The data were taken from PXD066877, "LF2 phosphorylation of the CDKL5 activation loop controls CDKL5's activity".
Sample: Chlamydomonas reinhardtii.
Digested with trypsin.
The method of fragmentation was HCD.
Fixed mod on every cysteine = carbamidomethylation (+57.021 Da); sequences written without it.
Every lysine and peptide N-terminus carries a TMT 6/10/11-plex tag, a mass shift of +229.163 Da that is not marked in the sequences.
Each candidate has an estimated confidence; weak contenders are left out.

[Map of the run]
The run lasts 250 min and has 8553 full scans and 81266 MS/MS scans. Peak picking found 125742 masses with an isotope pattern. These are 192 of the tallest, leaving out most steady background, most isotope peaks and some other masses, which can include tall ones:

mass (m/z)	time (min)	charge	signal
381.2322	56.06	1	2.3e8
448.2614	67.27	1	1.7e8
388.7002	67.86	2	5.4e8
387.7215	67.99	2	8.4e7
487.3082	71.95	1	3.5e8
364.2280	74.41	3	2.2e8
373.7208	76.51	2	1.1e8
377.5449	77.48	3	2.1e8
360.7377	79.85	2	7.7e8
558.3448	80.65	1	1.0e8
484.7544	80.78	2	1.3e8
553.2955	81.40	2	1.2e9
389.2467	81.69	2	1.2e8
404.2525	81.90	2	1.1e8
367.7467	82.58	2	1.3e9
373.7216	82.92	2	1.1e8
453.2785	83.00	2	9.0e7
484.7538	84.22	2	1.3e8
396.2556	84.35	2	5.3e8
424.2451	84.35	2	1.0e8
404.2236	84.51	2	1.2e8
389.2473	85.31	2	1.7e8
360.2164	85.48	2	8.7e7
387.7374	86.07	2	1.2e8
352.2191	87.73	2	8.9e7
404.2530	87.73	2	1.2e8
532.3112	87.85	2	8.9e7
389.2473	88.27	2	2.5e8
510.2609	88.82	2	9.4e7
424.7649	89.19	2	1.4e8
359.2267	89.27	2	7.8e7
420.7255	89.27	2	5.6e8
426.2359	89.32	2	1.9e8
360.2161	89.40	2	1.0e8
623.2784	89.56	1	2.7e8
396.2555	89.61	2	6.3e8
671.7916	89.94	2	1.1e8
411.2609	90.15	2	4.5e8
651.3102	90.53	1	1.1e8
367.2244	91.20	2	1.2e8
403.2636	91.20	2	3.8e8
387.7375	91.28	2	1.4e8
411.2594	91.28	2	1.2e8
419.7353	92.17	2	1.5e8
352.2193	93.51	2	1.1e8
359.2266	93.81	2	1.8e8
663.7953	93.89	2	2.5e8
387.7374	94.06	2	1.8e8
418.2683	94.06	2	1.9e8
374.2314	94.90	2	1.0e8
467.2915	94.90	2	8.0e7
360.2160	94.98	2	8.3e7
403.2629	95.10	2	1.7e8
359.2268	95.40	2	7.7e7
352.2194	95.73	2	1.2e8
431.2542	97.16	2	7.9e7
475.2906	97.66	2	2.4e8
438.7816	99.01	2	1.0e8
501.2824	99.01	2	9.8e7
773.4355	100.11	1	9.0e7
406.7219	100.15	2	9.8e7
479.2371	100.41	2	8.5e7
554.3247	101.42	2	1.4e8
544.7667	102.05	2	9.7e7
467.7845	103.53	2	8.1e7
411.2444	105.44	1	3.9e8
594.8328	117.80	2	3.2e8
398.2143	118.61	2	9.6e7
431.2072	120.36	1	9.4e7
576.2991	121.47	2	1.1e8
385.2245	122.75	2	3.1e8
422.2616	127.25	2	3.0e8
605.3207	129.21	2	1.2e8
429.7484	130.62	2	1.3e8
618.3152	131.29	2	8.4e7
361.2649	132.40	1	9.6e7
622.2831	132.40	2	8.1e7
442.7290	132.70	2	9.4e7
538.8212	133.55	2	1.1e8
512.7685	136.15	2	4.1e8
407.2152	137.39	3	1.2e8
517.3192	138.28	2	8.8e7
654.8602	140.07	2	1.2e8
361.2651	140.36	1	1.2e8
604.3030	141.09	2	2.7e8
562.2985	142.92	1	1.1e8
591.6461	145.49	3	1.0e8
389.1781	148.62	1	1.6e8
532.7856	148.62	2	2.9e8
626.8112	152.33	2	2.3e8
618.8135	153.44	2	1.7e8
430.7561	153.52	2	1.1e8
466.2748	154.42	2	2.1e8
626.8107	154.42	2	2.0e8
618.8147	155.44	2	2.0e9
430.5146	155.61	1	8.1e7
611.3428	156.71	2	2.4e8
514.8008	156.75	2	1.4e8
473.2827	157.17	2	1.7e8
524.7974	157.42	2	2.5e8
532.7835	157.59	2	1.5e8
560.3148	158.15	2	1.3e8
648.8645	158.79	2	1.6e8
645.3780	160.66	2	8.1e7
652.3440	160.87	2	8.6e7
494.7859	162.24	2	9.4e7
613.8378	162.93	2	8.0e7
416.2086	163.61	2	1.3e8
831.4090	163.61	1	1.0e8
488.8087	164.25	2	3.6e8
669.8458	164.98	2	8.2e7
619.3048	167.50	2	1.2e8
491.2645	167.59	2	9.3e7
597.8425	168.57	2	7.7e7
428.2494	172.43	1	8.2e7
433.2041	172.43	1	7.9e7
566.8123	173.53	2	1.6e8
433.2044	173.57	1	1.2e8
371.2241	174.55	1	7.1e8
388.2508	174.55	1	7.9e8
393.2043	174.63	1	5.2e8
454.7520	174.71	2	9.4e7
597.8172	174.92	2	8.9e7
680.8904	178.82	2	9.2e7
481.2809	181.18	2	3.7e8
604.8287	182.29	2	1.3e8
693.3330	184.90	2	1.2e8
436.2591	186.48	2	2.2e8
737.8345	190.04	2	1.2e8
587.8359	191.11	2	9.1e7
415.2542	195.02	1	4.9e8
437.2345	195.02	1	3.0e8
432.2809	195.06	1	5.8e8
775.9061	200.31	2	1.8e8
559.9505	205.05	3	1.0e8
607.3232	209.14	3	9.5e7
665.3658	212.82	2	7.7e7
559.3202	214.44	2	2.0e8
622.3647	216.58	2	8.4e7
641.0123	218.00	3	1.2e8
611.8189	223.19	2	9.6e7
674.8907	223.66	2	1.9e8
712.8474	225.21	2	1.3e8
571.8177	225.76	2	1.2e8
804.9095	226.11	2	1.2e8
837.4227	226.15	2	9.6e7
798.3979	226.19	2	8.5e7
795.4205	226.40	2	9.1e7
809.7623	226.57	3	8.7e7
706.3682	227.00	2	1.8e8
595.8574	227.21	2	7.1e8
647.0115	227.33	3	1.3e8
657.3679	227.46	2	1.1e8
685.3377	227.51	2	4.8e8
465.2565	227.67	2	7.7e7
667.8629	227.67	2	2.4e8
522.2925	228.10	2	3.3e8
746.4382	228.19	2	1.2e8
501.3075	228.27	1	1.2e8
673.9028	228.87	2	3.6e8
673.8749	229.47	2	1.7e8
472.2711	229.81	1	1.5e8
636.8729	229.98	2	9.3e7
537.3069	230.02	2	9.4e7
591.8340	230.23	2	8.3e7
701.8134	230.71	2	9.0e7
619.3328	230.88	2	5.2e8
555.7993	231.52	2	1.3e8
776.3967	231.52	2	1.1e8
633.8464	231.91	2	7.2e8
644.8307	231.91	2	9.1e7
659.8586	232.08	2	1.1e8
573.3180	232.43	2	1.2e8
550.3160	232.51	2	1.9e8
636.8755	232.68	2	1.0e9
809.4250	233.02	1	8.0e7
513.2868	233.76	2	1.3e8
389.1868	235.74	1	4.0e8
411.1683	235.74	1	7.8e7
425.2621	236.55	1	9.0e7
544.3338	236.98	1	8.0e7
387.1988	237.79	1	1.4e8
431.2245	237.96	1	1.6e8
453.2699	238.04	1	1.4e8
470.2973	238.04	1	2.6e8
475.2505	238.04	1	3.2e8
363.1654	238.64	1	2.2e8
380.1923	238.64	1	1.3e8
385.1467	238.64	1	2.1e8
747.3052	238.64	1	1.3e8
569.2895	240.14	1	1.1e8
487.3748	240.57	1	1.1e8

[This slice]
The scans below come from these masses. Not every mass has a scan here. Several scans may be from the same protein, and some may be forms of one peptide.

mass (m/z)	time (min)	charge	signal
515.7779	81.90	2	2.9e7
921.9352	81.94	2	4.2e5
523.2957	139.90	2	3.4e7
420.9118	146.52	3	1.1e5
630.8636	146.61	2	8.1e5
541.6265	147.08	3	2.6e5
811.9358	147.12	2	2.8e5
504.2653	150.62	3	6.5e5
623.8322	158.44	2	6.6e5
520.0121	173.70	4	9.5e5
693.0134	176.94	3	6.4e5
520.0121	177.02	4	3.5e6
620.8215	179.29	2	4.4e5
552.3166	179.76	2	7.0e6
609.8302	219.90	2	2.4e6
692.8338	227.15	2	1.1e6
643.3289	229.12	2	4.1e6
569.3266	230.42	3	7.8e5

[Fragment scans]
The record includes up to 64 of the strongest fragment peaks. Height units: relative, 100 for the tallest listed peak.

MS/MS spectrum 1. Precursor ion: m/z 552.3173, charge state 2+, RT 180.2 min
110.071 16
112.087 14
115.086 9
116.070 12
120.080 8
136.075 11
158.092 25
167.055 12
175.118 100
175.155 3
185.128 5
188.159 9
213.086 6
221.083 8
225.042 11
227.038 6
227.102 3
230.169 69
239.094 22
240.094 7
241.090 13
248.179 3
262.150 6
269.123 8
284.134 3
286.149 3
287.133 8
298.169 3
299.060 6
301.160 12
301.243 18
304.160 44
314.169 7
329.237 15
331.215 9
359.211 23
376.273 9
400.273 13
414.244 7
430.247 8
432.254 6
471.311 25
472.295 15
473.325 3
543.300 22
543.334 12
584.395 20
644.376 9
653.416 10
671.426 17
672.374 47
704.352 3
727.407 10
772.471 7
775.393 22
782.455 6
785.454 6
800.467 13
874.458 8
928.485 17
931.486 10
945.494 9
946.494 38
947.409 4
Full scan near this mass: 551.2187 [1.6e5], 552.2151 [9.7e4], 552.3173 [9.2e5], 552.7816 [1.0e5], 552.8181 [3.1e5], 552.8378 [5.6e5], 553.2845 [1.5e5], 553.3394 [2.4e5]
Peak labels: y1 at 175.118, y2 at 304.160, y6 at 704.352, y7 at 775.393, b1 at 329.237, b2 at 400.273, b3 at 471.311, b4 at 584.395, b5 at 671.426, b6 at 800.467, y1-NH3 at 158.092, y2-H2O at 286.149, y2-NH3 at 287.133, b5-H2O at 653.416, b6-H2O at 782.455, a1 at 301.243, a6 at 772.471, imm. R-NH3 at 112.087, whole tag at 230.169
Potential peptides:
  VAALSEER (high, 99%)
From: Intraflagellar transport particle protein IFT20 (IFT20, Q8LLV9)

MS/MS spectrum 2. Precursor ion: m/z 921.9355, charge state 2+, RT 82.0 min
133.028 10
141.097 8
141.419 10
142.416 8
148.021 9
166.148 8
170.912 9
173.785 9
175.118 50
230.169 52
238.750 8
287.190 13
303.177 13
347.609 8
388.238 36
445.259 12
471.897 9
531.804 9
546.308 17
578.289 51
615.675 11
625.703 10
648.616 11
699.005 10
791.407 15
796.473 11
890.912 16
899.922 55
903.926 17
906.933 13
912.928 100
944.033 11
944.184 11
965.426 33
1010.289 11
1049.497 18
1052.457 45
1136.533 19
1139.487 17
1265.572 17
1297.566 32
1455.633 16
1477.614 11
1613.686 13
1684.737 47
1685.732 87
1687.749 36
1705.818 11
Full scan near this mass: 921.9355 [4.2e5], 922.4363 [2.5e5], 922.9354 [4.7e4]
Peak labels: y1 at 175.118, y2 at 303.177, y5 at 578.289, y10 at 965.426, y11 at 1052.457, y12 at 1139.487, y14 at 1297.566, y16 at 1455.633, b1 at 287.190, b2 at 388.238, b3 at 445.259, b4 at 546.308, b7 at 791.407, b11 at 1049.497, b12 at 1136.533, b13 at 1265.572, parent-H2O 2+ at 912.928, whole tag at 230.169
Potential peptides:
  GTGTGTSSGGGSETSSQR (high, 99%)
From: PAS domain sensory protein FXL5 (B5A8X8)

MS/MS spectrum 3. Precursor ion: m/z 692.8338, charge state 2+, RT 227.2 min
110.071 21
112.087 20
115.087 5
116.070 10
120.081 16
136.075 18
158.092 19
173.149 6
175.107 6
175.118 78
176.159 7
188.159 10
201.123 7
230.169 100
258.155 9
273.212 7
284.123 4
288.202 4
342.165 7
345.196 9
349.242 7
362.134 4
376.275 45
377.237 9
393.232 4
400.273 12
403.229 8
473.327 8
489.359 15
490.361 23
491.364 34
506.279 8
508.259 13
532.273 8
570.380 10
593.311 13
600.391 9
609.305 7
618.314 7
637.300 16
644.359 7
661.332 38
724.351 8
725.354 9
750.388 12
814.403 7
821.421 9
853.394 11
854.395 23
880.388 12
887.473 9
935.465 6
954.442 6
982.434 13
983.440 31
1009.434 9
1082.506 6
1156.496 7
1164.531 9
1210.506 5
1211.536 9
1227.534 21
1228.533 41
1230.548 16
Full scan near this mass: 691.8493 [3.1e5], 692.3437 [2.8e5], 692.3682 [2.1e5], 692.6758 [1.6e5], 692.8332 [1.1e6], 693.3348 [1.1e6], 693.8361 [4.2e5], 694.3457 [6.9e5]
Peak labels: y1 at 175.118, y3 at 403.229, y4 at 532.273, b1 at 377.237, b2 at 506.279, b3 at 593.311, b4 at 724.351, b5 at 853.394, b6 at 982.434, y1-NH3 at 158.092, a1 at 349.242, a6 at 954.442, imm. R-NH3 at 112.087, imm. F at 120.081, whole tag at 230.169
Potential peptides:
  FESMEEVER (high, 99%)
From: PAS domain sensory protein FXL5 (B5A8X8)

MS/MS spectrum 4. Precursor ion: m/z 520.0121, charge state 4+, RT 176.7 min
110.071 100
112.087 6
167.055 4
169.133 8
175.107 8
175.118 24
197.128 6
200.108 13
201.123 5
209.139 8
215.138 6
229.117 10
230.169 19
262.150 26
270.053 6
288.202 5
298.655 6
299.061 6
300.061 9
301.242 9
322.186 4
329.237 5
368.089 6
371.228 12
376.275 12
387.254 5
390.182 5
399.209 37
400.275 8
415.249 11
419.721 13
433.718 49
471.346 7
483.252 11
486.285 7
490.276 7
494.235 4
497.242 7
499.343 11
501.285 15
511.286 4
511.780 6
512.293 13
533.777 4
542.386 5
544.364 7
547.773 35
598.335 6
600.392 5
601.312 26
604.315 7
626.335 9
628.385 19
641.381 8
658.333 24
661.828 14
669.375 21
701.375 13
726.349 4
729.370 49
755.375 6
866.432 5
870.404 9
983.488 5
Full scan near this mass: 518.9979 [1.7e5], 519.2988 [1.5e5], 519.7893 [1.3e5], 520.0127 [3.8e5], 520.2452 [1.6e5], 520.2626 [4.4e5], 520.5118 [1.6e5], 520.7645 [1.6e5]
Peak labels: y1 at 175.118, y2 at 262.150, y3 at 399.209, y3 2+ at 200.108, y4 at 512.293, y5 at 626.335, y6 at 755.375, y7 at 870.404, y8 at 983.488, b3 at 415.249, b4 at 486.285, b5 at 601.312, b6 at 658.333, b7 at 729.370, b8 at 866.432, b8 2+ at 433.718, b9 2+ at 483.252, b10 2+ at 547.773, b11 2+ at 604.315, b12 2+ at 661.828, b13 2+ at 726.349, a3 at 387.254, a7 at 701.375, internal VE-CO at 201.123, internal VE at 229.117, internal ENLH at 494.235, imm. H at 110.071, imm. R-NH3 at 112.087, whole tag at 230.169
Potential peptides:
  GGAADGAHVEIDENLHSR (high, 99%)
From: E1 ubiquitin-activating enzyme (CHLRE_09g386400v5, A8J1C1)

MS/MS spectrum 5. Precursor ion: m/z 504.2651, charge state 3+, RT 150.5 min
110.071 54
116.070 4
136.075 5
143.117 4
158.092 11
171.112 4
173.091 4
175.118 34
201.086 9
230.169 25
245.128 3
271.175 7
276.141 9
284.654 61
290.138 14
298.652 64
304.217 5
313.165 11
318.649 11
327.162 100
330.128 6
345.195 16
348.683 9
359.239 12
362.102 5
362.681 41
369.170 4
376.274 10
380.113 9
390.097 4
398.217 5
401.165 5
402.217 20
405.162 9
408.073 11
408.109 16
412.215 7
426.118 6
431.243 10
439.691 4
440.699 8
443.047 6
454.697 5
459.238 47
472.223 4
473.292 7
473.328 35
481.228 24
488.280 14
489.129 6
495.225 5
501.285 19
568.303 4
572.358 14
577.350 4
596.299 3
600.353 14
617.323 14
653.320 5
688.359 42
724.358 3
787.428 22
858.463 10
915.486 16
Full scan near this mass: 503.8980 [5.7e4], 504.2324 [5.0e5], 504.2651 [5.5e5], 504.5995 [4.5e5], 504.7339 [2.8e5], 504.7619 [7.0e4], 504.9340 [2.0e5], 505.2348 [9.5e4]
Peak labels: y1 at 175.118, y3 at 359.239, y4 at 488.280, y5 at 617.323, y6 at 688.359, y7 at 787.428, y8 at 858.463, y9 at 915.486, b1 at 345.195, b2 at 459.238, b3 at 596.299, b3 2+ at 298.652, b4 at 653.320, b4 2+ at 327.162, b5 at 724.358, b5 2+ at 362.681, b6 2+ at 412.215, y1-NH3 at 158.092, y2-NH3 at 271.175, b3-NH3 2+ at 290.138, b4-NH3 2+ at 318.649, a2 at 431.243, a3 at 568.303, internal AV-CO at 143.117, internal AV at 171.112, internal AE-CO at 173.091, internal AE at 201.086, internal AEE at 330.128, internal AEEA at 401.165, imm. H at 110.071, whole tag at 230.169
Potential peptides:
  DNHGAVAEEALR (high, 99%)
From: Uncharacterized protein (CHLRE_09g388200v5, A8IZK3)

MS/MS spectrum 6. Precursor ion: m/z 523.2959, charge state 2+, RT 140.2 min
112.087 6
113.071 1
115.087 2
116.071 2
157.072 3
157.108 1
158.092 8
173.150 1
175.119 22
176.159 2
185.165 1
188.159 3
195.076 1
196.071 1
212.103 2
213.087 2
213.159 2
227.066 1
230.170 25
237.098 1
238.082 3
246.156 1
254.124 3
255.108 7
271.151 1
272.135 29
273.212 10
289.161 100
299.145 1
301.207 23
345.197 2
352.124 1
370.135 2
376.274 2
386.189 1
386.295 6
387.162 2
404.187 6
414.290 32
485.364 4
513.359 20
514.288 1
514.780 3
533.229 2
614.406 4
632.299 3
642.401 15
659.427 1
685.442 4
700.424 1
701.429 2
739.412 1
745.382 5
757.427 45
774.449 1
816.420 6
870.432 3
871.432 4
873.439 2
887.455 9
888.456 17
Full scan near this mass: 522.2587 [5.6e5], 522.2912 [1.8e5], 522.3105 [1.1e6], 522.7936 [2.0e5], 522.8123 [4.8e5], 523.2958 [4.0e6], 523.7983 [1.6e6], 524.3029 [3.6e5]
Peak labels: y1 at 175.119, y2 at 289.161, y3 at 404.187, y4 at 533.229, y5 at 632.299, y6 at 745.382, b1 at 301.207, b2 at 414.290, b3 at 513.359, b4 at 642.401, b5 at 757.427, y1-H2O at 157.108, y1-NH3 at 158.092, y2-H2O at 271.151, y2-NH3 at 272.135, y3-NH3 at 387.162, b5-H2O at 739.412, a1 at 273.212, a2 at 386.295, a3 at 485.364, a4 at 614.406, parent-H2O 2+ at 514.288, parent-NH3 2+ at 514.780, internal LV-CO at 185.165, internal LV at 213.159, imm. R-NH3 at 112.087, whole tag at 230.170
Potential peptides:
  ALVEDNR (high, 99%)
From: Lebercilin domain-containing protein (CHLRE_14g612750v5, A0A2K3CXC7)

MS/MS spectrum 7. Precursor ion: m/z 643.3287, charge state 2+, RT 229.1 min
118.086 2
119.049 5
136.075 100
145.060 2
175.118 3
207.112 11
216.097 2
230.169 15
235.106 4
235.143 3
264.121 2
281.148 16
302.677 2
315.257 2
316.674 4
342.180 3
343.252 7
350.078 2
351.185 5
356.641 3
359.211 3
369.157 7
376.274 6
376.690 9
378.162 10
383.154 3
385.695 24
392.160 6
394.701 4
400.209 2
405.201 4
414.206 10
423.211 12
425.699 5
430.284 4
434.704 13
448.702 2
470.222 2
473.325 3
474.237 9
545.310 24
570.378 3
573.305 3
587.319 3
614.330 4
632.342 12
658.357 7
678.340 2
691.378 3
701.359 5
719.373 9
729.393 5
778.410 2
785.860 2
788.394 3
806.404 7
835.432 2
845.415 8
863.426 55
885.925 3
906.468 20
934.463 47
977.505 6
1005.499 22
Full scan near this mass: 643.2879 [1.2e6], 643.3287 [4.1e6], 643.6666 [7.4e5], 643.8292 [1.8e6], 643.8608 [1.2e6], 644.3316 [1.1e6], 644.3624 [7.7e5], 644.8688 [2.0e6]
Peak labels: y1 at 118.086, y2 at 281.148, b1 at 343.252, b2 at 430.284, b3 at 545.310, b4 at 632.342, b5 at 719.373, b6 at 806.404, b7 at 863.426, b8 at 934.463, b9 at 1005.499, b4-H2O at 614.330, b5-H2O at 701.359, b6-H2O at 788.394, b7-H2O at 845.415, a1 at 315.257, a5 at 691.378, a6 at 778.410, a7 at 835.432, a8 at 906.468, a9 at 977.505, internal SG at 145.060, internal AY-CO at 207.112, internal SGA at 216.097, internal AY at 235.106, imm. Y at 136.075, whole tag at 230.169
Potential peptides:
  LSDSSSGAAYV (high, 99%)
From: Intraflagellar transport particle protein IFT20 (IFT20, Q8LLV9)

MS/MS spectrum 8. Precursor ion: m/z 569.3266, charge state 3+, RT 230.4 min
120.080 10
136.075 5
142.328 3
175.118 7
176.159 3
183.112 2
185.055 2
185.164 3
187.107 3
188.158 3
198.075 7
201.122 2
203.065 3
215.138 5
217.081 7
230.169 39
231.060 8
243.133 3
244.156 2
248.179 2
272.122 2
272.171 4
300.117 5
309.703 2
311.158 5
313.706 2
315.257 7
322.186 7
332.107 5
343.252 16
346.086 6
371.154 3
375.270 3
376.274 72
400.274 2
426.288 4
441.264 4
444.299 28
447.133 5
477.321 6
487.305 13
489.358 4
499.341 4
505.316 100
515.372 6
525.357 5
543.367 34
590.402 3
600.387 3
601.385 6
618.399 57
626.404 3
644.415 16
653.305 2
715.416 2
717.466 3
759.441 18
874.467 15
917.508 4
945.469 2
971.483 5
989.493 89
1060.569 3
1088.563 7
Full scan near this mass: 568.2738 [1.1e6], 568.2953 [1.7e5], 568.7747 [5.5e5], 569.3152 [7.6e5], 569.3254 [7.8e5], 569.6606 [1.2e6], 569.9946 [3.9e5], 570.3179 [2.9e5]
Peak labels: y1 at 376.274, y2 at 505.316, y3 at 618.399, y3 2+ at 309.703, y4 at 717.466, b1 at 343.252, b2 at 444.299, b3 at 543.367, b4 at 644.415, b5 at 759.441, b6 at 874.467, b7 at 989.493, b8 at 1088.563, y2-H2O at 487.305, y2-H2O 2+ at 244.156, y3-H2O at 600.387, b2-H2O at 426.288, b3-H2O at 525.357, b4-H2O at 626.404, b7-H2O at 971.483, a1 at 315.257, a3 at 515.372, a8 at 1060.569, internal TV-H2O at 183.112, internal TV at 201.122, internal DD-CO at 203.065, internal IE-CO at 215.138, internal TD at 217.081, internal DD at 231.060, internal IE at 243.133, internal TDD at 332.107, internal DDD at 346.086, internal TDDD at 447.133, whole tag at 230.169
Potential peptides:
  LTVTDDDVIEK (high, 99%)
From: E1 ubiquitin-activating enzyme (CHLRE_09g386400v5, A8J1C1)

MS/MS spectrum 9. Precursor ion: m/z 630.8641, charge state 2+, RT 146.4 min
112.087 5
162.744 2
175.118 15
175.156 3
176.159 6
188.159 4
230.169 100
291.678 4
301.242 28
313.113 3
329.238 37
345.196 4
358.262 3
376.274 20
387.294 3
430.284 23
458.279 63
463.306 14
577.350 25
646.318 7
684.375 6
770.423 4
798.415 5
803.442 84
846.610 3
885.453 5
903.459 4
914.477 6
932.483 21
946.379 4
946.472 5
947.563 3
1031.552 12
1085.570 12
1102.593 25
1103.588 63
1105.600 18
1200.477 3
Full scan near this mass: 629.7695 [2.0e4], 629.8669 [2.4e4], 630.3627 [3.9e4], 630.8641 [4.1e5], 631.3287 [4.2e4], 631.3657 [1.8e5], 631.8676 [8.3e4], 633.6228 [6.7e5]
Peak labels: y1 at 376.274, y2 at 463.306, y3 at 577.350, y5 at 803.442, y6 at 932.483, b1 at 329.238, b2 at 458.279, b4 at 684.375, b5 at 798.415, b6 at 885.453, y1-H2O at 358.262, y6-H2O at 914.477, a1 at 301.242, a2 at 430.284, a5 at 770.423, whole tag at 230.169
Potential peptides:
  VEPENSK (high, 98%)
From: CS domain-containing protein (CHLRE_17g711650v5, A0A2K3CPM2)

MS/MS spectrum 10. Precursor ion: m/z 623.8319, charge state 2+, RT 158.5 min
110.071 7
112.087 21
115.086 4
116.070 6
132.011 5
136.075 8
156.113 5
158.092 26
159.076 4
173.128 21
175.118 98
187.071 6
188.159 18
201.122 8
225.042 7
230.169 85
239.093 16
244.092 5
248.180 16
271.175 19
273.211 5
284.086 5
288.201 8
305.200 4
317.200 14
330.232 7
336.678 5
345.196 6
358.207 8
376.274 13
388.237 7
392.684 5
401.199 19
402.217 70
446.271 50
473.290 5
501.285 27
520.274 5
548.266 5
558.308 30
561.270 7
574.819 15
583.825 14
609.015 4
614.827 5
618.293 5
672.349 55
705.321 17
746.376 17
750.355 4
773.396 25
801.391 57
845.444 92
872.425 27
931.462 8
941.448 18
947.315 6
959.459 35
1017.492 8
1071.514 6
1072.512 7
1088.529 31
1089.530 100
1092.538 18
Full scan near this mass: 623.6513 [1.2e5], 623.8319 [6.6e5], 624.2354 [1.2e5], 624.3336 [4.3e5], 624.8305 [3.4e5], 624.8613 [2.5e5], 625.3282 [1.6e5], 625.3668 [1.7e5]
Peak labels: y1 at 175.118, y2 at 288.201, y4 at 446.271, y7 at 746.376, y8 at 845.444, b2 at 402.217, b3 at 501.285, b4 at 558.308, b5 at 672.349, b6 at 801.391, b7 at 872.425, b8 at 959.459, y1-NH3 at 158.092, y2-NH3 at 271.175, y3-NH3 at 358.207, b8-H2O at 941.448, a3 at 473.290, a6 at 773.396, a8 at 931.462, parent-H2O 2+ at 614.827, internal AS at 159.076, internal SL-CO at 173.128, internal SL at 201.122, internal NE at 244.092, internal EASL at 401.199, imm. R-NH3 at 112.087, whole tag at 230.169
Potential peptides:
  GDVGNEASLR (high, 99%)
From: NAD(P)-binding domain-containing protein (CHLRE_13g575850v5, A8HT63)

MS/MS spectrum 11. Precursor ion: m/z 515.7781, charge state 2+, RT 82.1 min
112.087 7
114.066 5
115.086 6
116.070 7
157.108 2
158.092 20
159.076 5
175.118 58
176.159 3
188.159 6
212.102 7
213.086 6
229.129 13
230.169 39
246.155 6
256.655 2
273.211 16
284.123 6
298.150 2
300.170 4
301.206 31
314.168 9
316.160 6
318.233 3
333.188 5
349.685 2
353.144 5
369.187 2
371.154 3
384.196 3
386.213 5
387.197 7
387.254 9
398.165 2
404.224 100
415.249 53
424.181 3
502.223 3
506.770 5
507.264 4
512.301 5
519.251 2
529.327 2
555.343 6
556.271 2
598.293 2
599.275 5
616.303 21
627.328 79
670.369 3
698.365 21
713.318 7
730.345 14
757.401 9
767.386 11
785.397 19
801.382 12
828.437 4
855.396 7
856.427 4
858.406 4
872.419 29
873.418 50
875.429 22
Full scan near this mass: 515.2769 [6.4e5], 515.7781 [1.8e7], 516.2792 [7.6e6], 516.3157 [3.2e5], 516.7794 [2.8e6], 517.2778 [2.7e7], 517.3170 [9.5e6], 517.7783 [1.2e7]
Peak labels: y1 at 175.118, y2 at 246.155, y3 at 333.188, y4 at 404.224, y5 at 519.251, y6 at 616.303, y7 at 730.345, b1 at 301.206, b2 at 415.249, b3 at 512.301, b4 at 627.328, b5 at 698.365, b6 at 785.397, b7 at 856.427, y1-H2O at 157.108, y1-NH3 at 158.092, y2-NH3 at 229.129, y3-NH3 at 316.160, y4-H2O at 386.213, y4-NH3 at 387.197, y5-NH3 at 502.223, y6-H2O at 598.293, y6-NH3 at 599.275, y7-NH3 at 713.318, b6-H2O at 767.386, a1 at 273.211, a2 at 387.254, a5 at 670.369, a6 at 757.401, a7 at 828.437, parent-H2O 2+ at 506.770, parent-NH3 2+ at 507.264, internal AS at 159.076, internal NP at 212.102, internal PD at 213.086, internal PDA at 284.123, internal PDAS at 371.154, internal NPDA at 398.165, imm. R-NH3 at 112.087, whole tag at 230.169
Potential peptides:
  ANPDASAR (high, 99%)
From: E1 ubiquitin-activating enzyme (CHLRE_09g386400v5, A8J1C1)

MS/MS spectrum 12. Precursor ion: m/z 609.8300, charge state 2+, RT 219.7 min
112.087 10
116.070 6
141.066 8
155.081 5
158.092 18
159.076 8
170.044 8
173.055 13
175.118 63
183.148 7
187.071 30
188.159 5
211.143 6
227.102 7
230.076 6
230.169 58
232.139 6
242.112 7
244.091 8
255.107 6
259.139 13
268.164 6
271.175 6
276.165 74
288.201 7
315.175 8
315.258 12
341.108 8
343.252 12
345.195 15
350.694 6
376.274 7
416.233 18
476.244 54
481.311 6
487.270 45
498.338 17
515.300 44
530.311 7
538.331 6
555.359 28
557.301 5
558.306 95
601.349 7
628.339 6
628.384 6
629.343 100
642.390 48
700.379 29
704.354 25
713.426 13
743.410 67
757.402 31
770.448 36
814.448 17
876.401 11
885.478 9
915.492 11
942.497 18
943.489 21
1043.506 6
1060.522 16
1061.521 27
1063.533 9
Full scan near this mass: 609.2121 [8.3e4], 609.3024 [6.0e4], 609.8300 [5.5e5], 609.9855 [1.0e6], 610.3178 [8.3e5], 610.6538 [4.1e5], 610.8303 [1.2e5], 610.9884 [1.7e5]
Peak labels: y1 at 175.118, y2 at 276.165, y4 at 476.244, y6 at 704.354, y8 at 876.401, b1 at 343.252, b3 at 515.300, b4 at 628.384, b5 at 743.410, b6 at 814.448, b7 at 943.489, y1-NH3 at 158.092, y2-NH3 at 259.139, a1 at 315.258, a7 at 915.492, imm. R-NH3 at 112.087, whole tag at 230.169
Potential peptides:
  LGDLDAETR (high, 99%)
From: CS domain-containing protein (CHLRE_17g711650v5, A0A2K3CPM2)

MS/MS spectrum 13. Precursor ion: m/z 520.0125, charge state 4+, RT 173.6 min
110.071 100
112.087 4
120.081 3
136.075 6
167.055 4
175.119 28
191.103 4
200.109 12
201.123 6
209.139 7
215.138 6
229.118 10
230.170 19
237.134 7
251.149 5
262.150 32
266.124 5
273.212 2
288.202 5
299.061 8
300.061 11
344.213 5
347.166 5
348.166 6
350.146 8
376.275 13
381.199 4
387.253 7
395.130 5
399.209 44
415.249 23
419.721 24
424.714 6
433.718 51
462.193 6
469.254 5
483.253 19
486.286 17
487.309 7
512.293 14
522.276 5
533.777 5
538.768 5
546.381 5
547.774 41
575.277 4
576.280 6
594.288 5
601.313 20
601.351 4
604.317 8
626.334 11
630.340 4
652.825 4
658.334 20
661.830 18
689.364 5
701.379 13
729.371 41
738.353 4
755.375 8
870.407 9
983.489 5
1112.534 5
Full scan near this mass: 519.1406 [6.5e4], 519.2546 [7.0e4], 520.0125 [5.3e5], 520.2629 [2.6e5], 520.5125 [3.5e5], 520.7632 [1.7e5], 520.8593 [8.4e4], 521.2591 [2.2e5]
Same precursor as scan 4, but 3 min earlier. Shared peaks include scan 4's y2, y3, y3 2+, y4, y5, y6, y7 and y8.
Peak labels: y1 at 175.119, y2 at 262.150, y3 at 399.209, y3 2+ at 200.109, y4 at 512.293, y5 at 626.334, y6 at 755.375, y7 at 870.407, y8 at 983.489, y9 at 1112.534, b2 at 344.213, b3 at 415.249, b4 at 486.286, b5 at 601.313, b6 at 658.334, b7 at 729.371, b8 2+ at 433.718, b9 2+ at 483.253, b10 2+ at 547.774, b11 2+ at 604.317, b12 2+ at 661.830, y3-H2O at 381.199, y3-H2O 2+ at 191.103, y6-NH3 at 738.353, b8-H2O 2+ at 424.714, b10-H2O 2+ at 538.768, b12-H2O 2+ at 652.825, a3 at 387.253, a6 at 630.340, a7 at 701.379, internal VE-CO at 201.123, internal HV-CO at 209.139, internal VE at 229.118, internal HV at 237.134, internal LH at 251.149, internal GAH at 266.124, imm. H at 110.071, imm. R-NH3 at 112.087, whole tag at 230.170
Potential peptides:
  GGAADGAHVEIDENLHSR (high, 99%)
From: E1 ubiquitin-activating enzyme (CHLRE_09g386400v5, A8J1C1)

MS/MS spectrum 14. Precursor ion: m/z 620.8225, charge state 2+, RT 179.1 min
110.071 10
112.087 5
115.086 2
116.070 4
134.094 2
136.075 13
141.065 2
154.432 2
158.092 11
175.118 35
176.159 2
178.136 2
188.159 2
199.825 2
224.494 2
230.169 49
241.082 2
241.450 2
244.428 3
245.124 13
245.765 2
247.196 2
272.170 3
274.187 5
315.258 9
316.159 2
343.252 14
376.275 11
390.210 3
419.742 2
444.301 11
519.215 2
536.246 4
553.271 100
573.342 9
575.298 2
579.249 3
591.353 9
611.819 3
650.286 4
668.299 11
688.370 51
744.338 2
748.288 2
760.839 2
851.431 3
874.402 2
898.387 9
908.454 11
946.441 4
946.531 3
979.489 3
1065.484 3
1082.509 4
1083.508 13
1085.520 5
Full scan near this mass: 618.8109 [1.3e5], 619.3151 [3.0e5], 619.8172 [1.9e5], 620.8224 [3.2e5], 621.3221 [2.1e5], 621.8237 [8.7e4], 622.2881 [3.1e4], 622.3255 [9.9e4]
Peak labels: y1 at 175.118, y4 at 390.210, y5 at 553.271, y6 at 668.299, y8 at 898.387, b1 at 343.252, b2 at 444.301, b3 at 573.342, b4 at 688.370, b5 at 851.431, b6 at 908.454, b7 at 979.489, y1-NH3 at 158.092, y2-NH3 at 245.124, y3-NH3 at 316.159, y5-NH3 at 536.246, y6-H2O at 650.286, a1 at 315.258, parent-H2O 2+ at 611.819, imm. R-NH3 at 112.087, imm. Y at 136.075, whole tag at 230.169
Potential peptides:
  LTEN[Deamidated]YGASR (high, 99%)
From: E1 ubiquitin-activating enzyme (CHLRE_09g386400v5, A8J1C1)

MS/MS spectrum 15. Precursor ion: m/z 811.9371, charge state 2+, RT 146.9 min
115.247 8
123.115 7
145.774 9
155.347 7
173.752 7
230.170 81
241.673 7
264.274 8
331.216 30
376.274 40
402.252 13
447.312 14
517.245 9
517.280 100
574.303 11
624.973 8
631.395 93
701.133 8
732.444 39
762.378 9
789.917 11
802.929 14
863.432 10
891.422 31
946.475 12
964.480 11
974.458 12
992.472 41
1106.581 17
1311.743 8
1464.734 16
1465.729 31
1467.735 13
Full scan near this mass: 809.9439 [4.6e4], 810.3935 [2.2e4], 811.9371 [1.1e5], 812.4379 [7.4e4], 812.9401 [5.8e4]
Peak labels: y1 at 376.274, y2 at 447.312, y4 at 631.395, y5 at 732.444, y9 at 1106.581, b1 at 331.216, b2 at 402.252, b3 at 517.280, b4 at 574.303, b6 at 762.378, b7 at 891.422, b8 at 992.472, b8-H2O at 974.458, a7 at 863.432, a8 at 964.480, parent-H2O 2+ at 802.929, whole tag at 230.170
Potential peptides:
  TADGSTETPSAK (high, 99%)
From: E1 ubiquitin-activating enzyme (CHLRE_09g386400v5, A8J1C1)

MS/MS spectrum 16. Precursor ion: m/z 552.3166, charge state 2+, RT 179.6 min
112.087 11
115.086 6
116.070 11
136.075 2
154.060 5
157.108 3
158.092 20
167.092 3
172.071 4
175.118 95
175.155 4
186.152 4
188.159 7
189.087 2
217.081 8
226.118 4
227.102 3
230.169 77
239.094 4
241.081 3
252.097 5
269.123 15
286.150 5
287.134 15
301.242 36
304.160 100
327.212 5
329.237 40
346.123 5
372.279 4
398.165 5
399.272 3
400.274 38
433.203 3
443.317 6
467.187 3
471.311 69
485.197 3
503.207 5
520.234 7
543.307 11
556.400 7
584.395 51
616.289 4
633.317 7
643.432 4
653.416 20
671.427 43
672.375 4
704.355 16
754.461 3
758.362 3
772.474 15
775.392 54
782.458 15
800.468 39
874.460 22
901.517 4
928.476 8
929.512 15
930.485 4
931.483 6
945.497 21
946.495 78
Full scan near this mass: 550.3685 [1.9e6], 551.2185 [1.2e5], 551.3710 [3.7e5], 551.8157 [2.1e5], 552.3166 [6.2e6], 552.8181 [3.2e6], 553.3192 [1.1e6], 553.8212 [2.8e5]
Same precursor as scan 1. Recurring here: scan 1's b3, b4, b5, b6, y1, y2, y6 and y7.
Peak labels: y1 at 175.118, y2 at 304.160, y3 at 433.203, y4 at 520.234, y5 at 633.317, y6 at 704.355, y7 at 775.392, b1 at 329.237, b2 at 400.274, b3 at 471.311, b4 at 584.395, b5 at 671.427, b6 at 800.468, b7 at 929.512, y1-H2O at 157.108, y1-NH3 at 158.092, y2-H2O at 286.150, y2-NH3 at 287.134, y4-NH3 at 503.207, y5-NH3 at 616.289, y7-NH3 at 758.362, b5-H2O at 653.416, b6-H2O at 782.458, a1 at 301.242, a2 at 372.279, a3 at 443.317, a4 at 556.400, a5 at 643.432, a6 at 772.474, a7 at 901.517, parent-H2O 2+ at 543.307, internal SE-CO at 189.087, internal SE at 217.081, internal SEE at 346.123, imm. R-NH3 at 112.087, whole tag at 230.169
Potential peptides:
  VAALSEER (high, 99%)
From: Intraflagellar transport particle protein IFT20 (IFT20, Q8LLV9)

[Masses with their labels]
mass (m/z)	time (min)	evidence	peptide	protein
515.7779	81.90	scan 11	ANPDASAR	E1 ubiquitin-activating enzyme (A8J1C1)
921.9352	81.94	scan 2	GTGTGTSSGGGSETSSQR	PAS domain sensory protein FXL5 (B5A8X8)
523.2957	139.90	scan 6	ALVEDNR	Lebercilin domain-containing protein (A0A2K3CXC7)
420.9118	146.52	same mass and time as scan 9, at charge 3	VEPENSK	CS domain-containing protein (A0A2K3CPM2)
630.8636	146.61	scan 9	VEPENSK	CS domain-containing protein (A0A2K3CPM2)
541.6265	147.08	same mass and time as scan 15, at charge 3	TADGSTETPSAK	E1 ubiquitin-activating enzyme (A8J1C1)
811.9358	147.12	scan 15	TADGSTETPSAK	E1 ubiquitin-activating enzyme (A8J1C1)
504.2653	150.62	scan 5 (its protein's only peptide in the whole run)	DNHGAVAEEALR	Uncharacterized protein (A8IZK3) (rests on one peptide)
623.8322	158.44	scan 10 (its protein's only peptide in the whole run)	GDVGNEASLR	NAD(P)-binding domain-containing protein (A8HT63) (rests on one peptide)
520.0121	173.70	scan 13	GGAADGAHVEIDENLHSR	E1 ubiquitin-activating enzyme (A8J1C1)
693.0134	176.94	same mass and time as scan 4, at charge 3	GGAADGAHVEIDENLHSR	E1 ubiquitin-activating enzyme (A8J1C1)
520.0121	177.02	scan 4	GGAADGAHVEIDENLHSR	E1 ubiquitin-activating enzyme (A8J1C1)
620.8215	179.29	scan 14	LTEN[Deamidated]YGASR	E1 ubiquitin-activating enzyme (A8J1C1)
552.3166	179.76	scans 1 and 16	VAALSEER	IFT20
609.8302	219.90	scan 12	LGDLDAETR	CS domain-containing protein (A0A2K3CPM2)
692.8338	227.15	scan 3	FESMEEVER	PAS domain sensory protein FXL5 (B5A8X8)
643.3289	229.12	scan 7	LSDSSSGAAYV	IFT20
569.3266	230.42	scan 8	LTVTDDDVIEK	E1 ubiquitin-activating enzyme (A8J1C1)

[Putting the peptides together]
- Scans 1, 7 and 16: 2 peptides of Intraflagellar transport particle protein IFT20 (IFT20, Q8LLV9). These scans cover residues 76-83 and 125-135 of its 135 residues.
- Scans 2 and 3: 2 peptides of PAS domain sensory protein FXL5 (B5A8X8). These scans cover residues 17-34 and 402-410 of its 2262 residues.
- Scans 4, 8, 11, 13, 14 and 15: 5 peptides of E1 ubiquitin-activating enzyme (CHLRE_09g386400v5, A8J1C1). These scans cover residues 5-16, 26-43, 500-510, 614-622 and 679-686 of its 1061 residues.
- Scans 9 and 12: 2 peptides of CS domain-containing protein (CHLRE_17g711650v5, A0A2K3CPM2). These scans cover residues 281-296 of its 343 residues.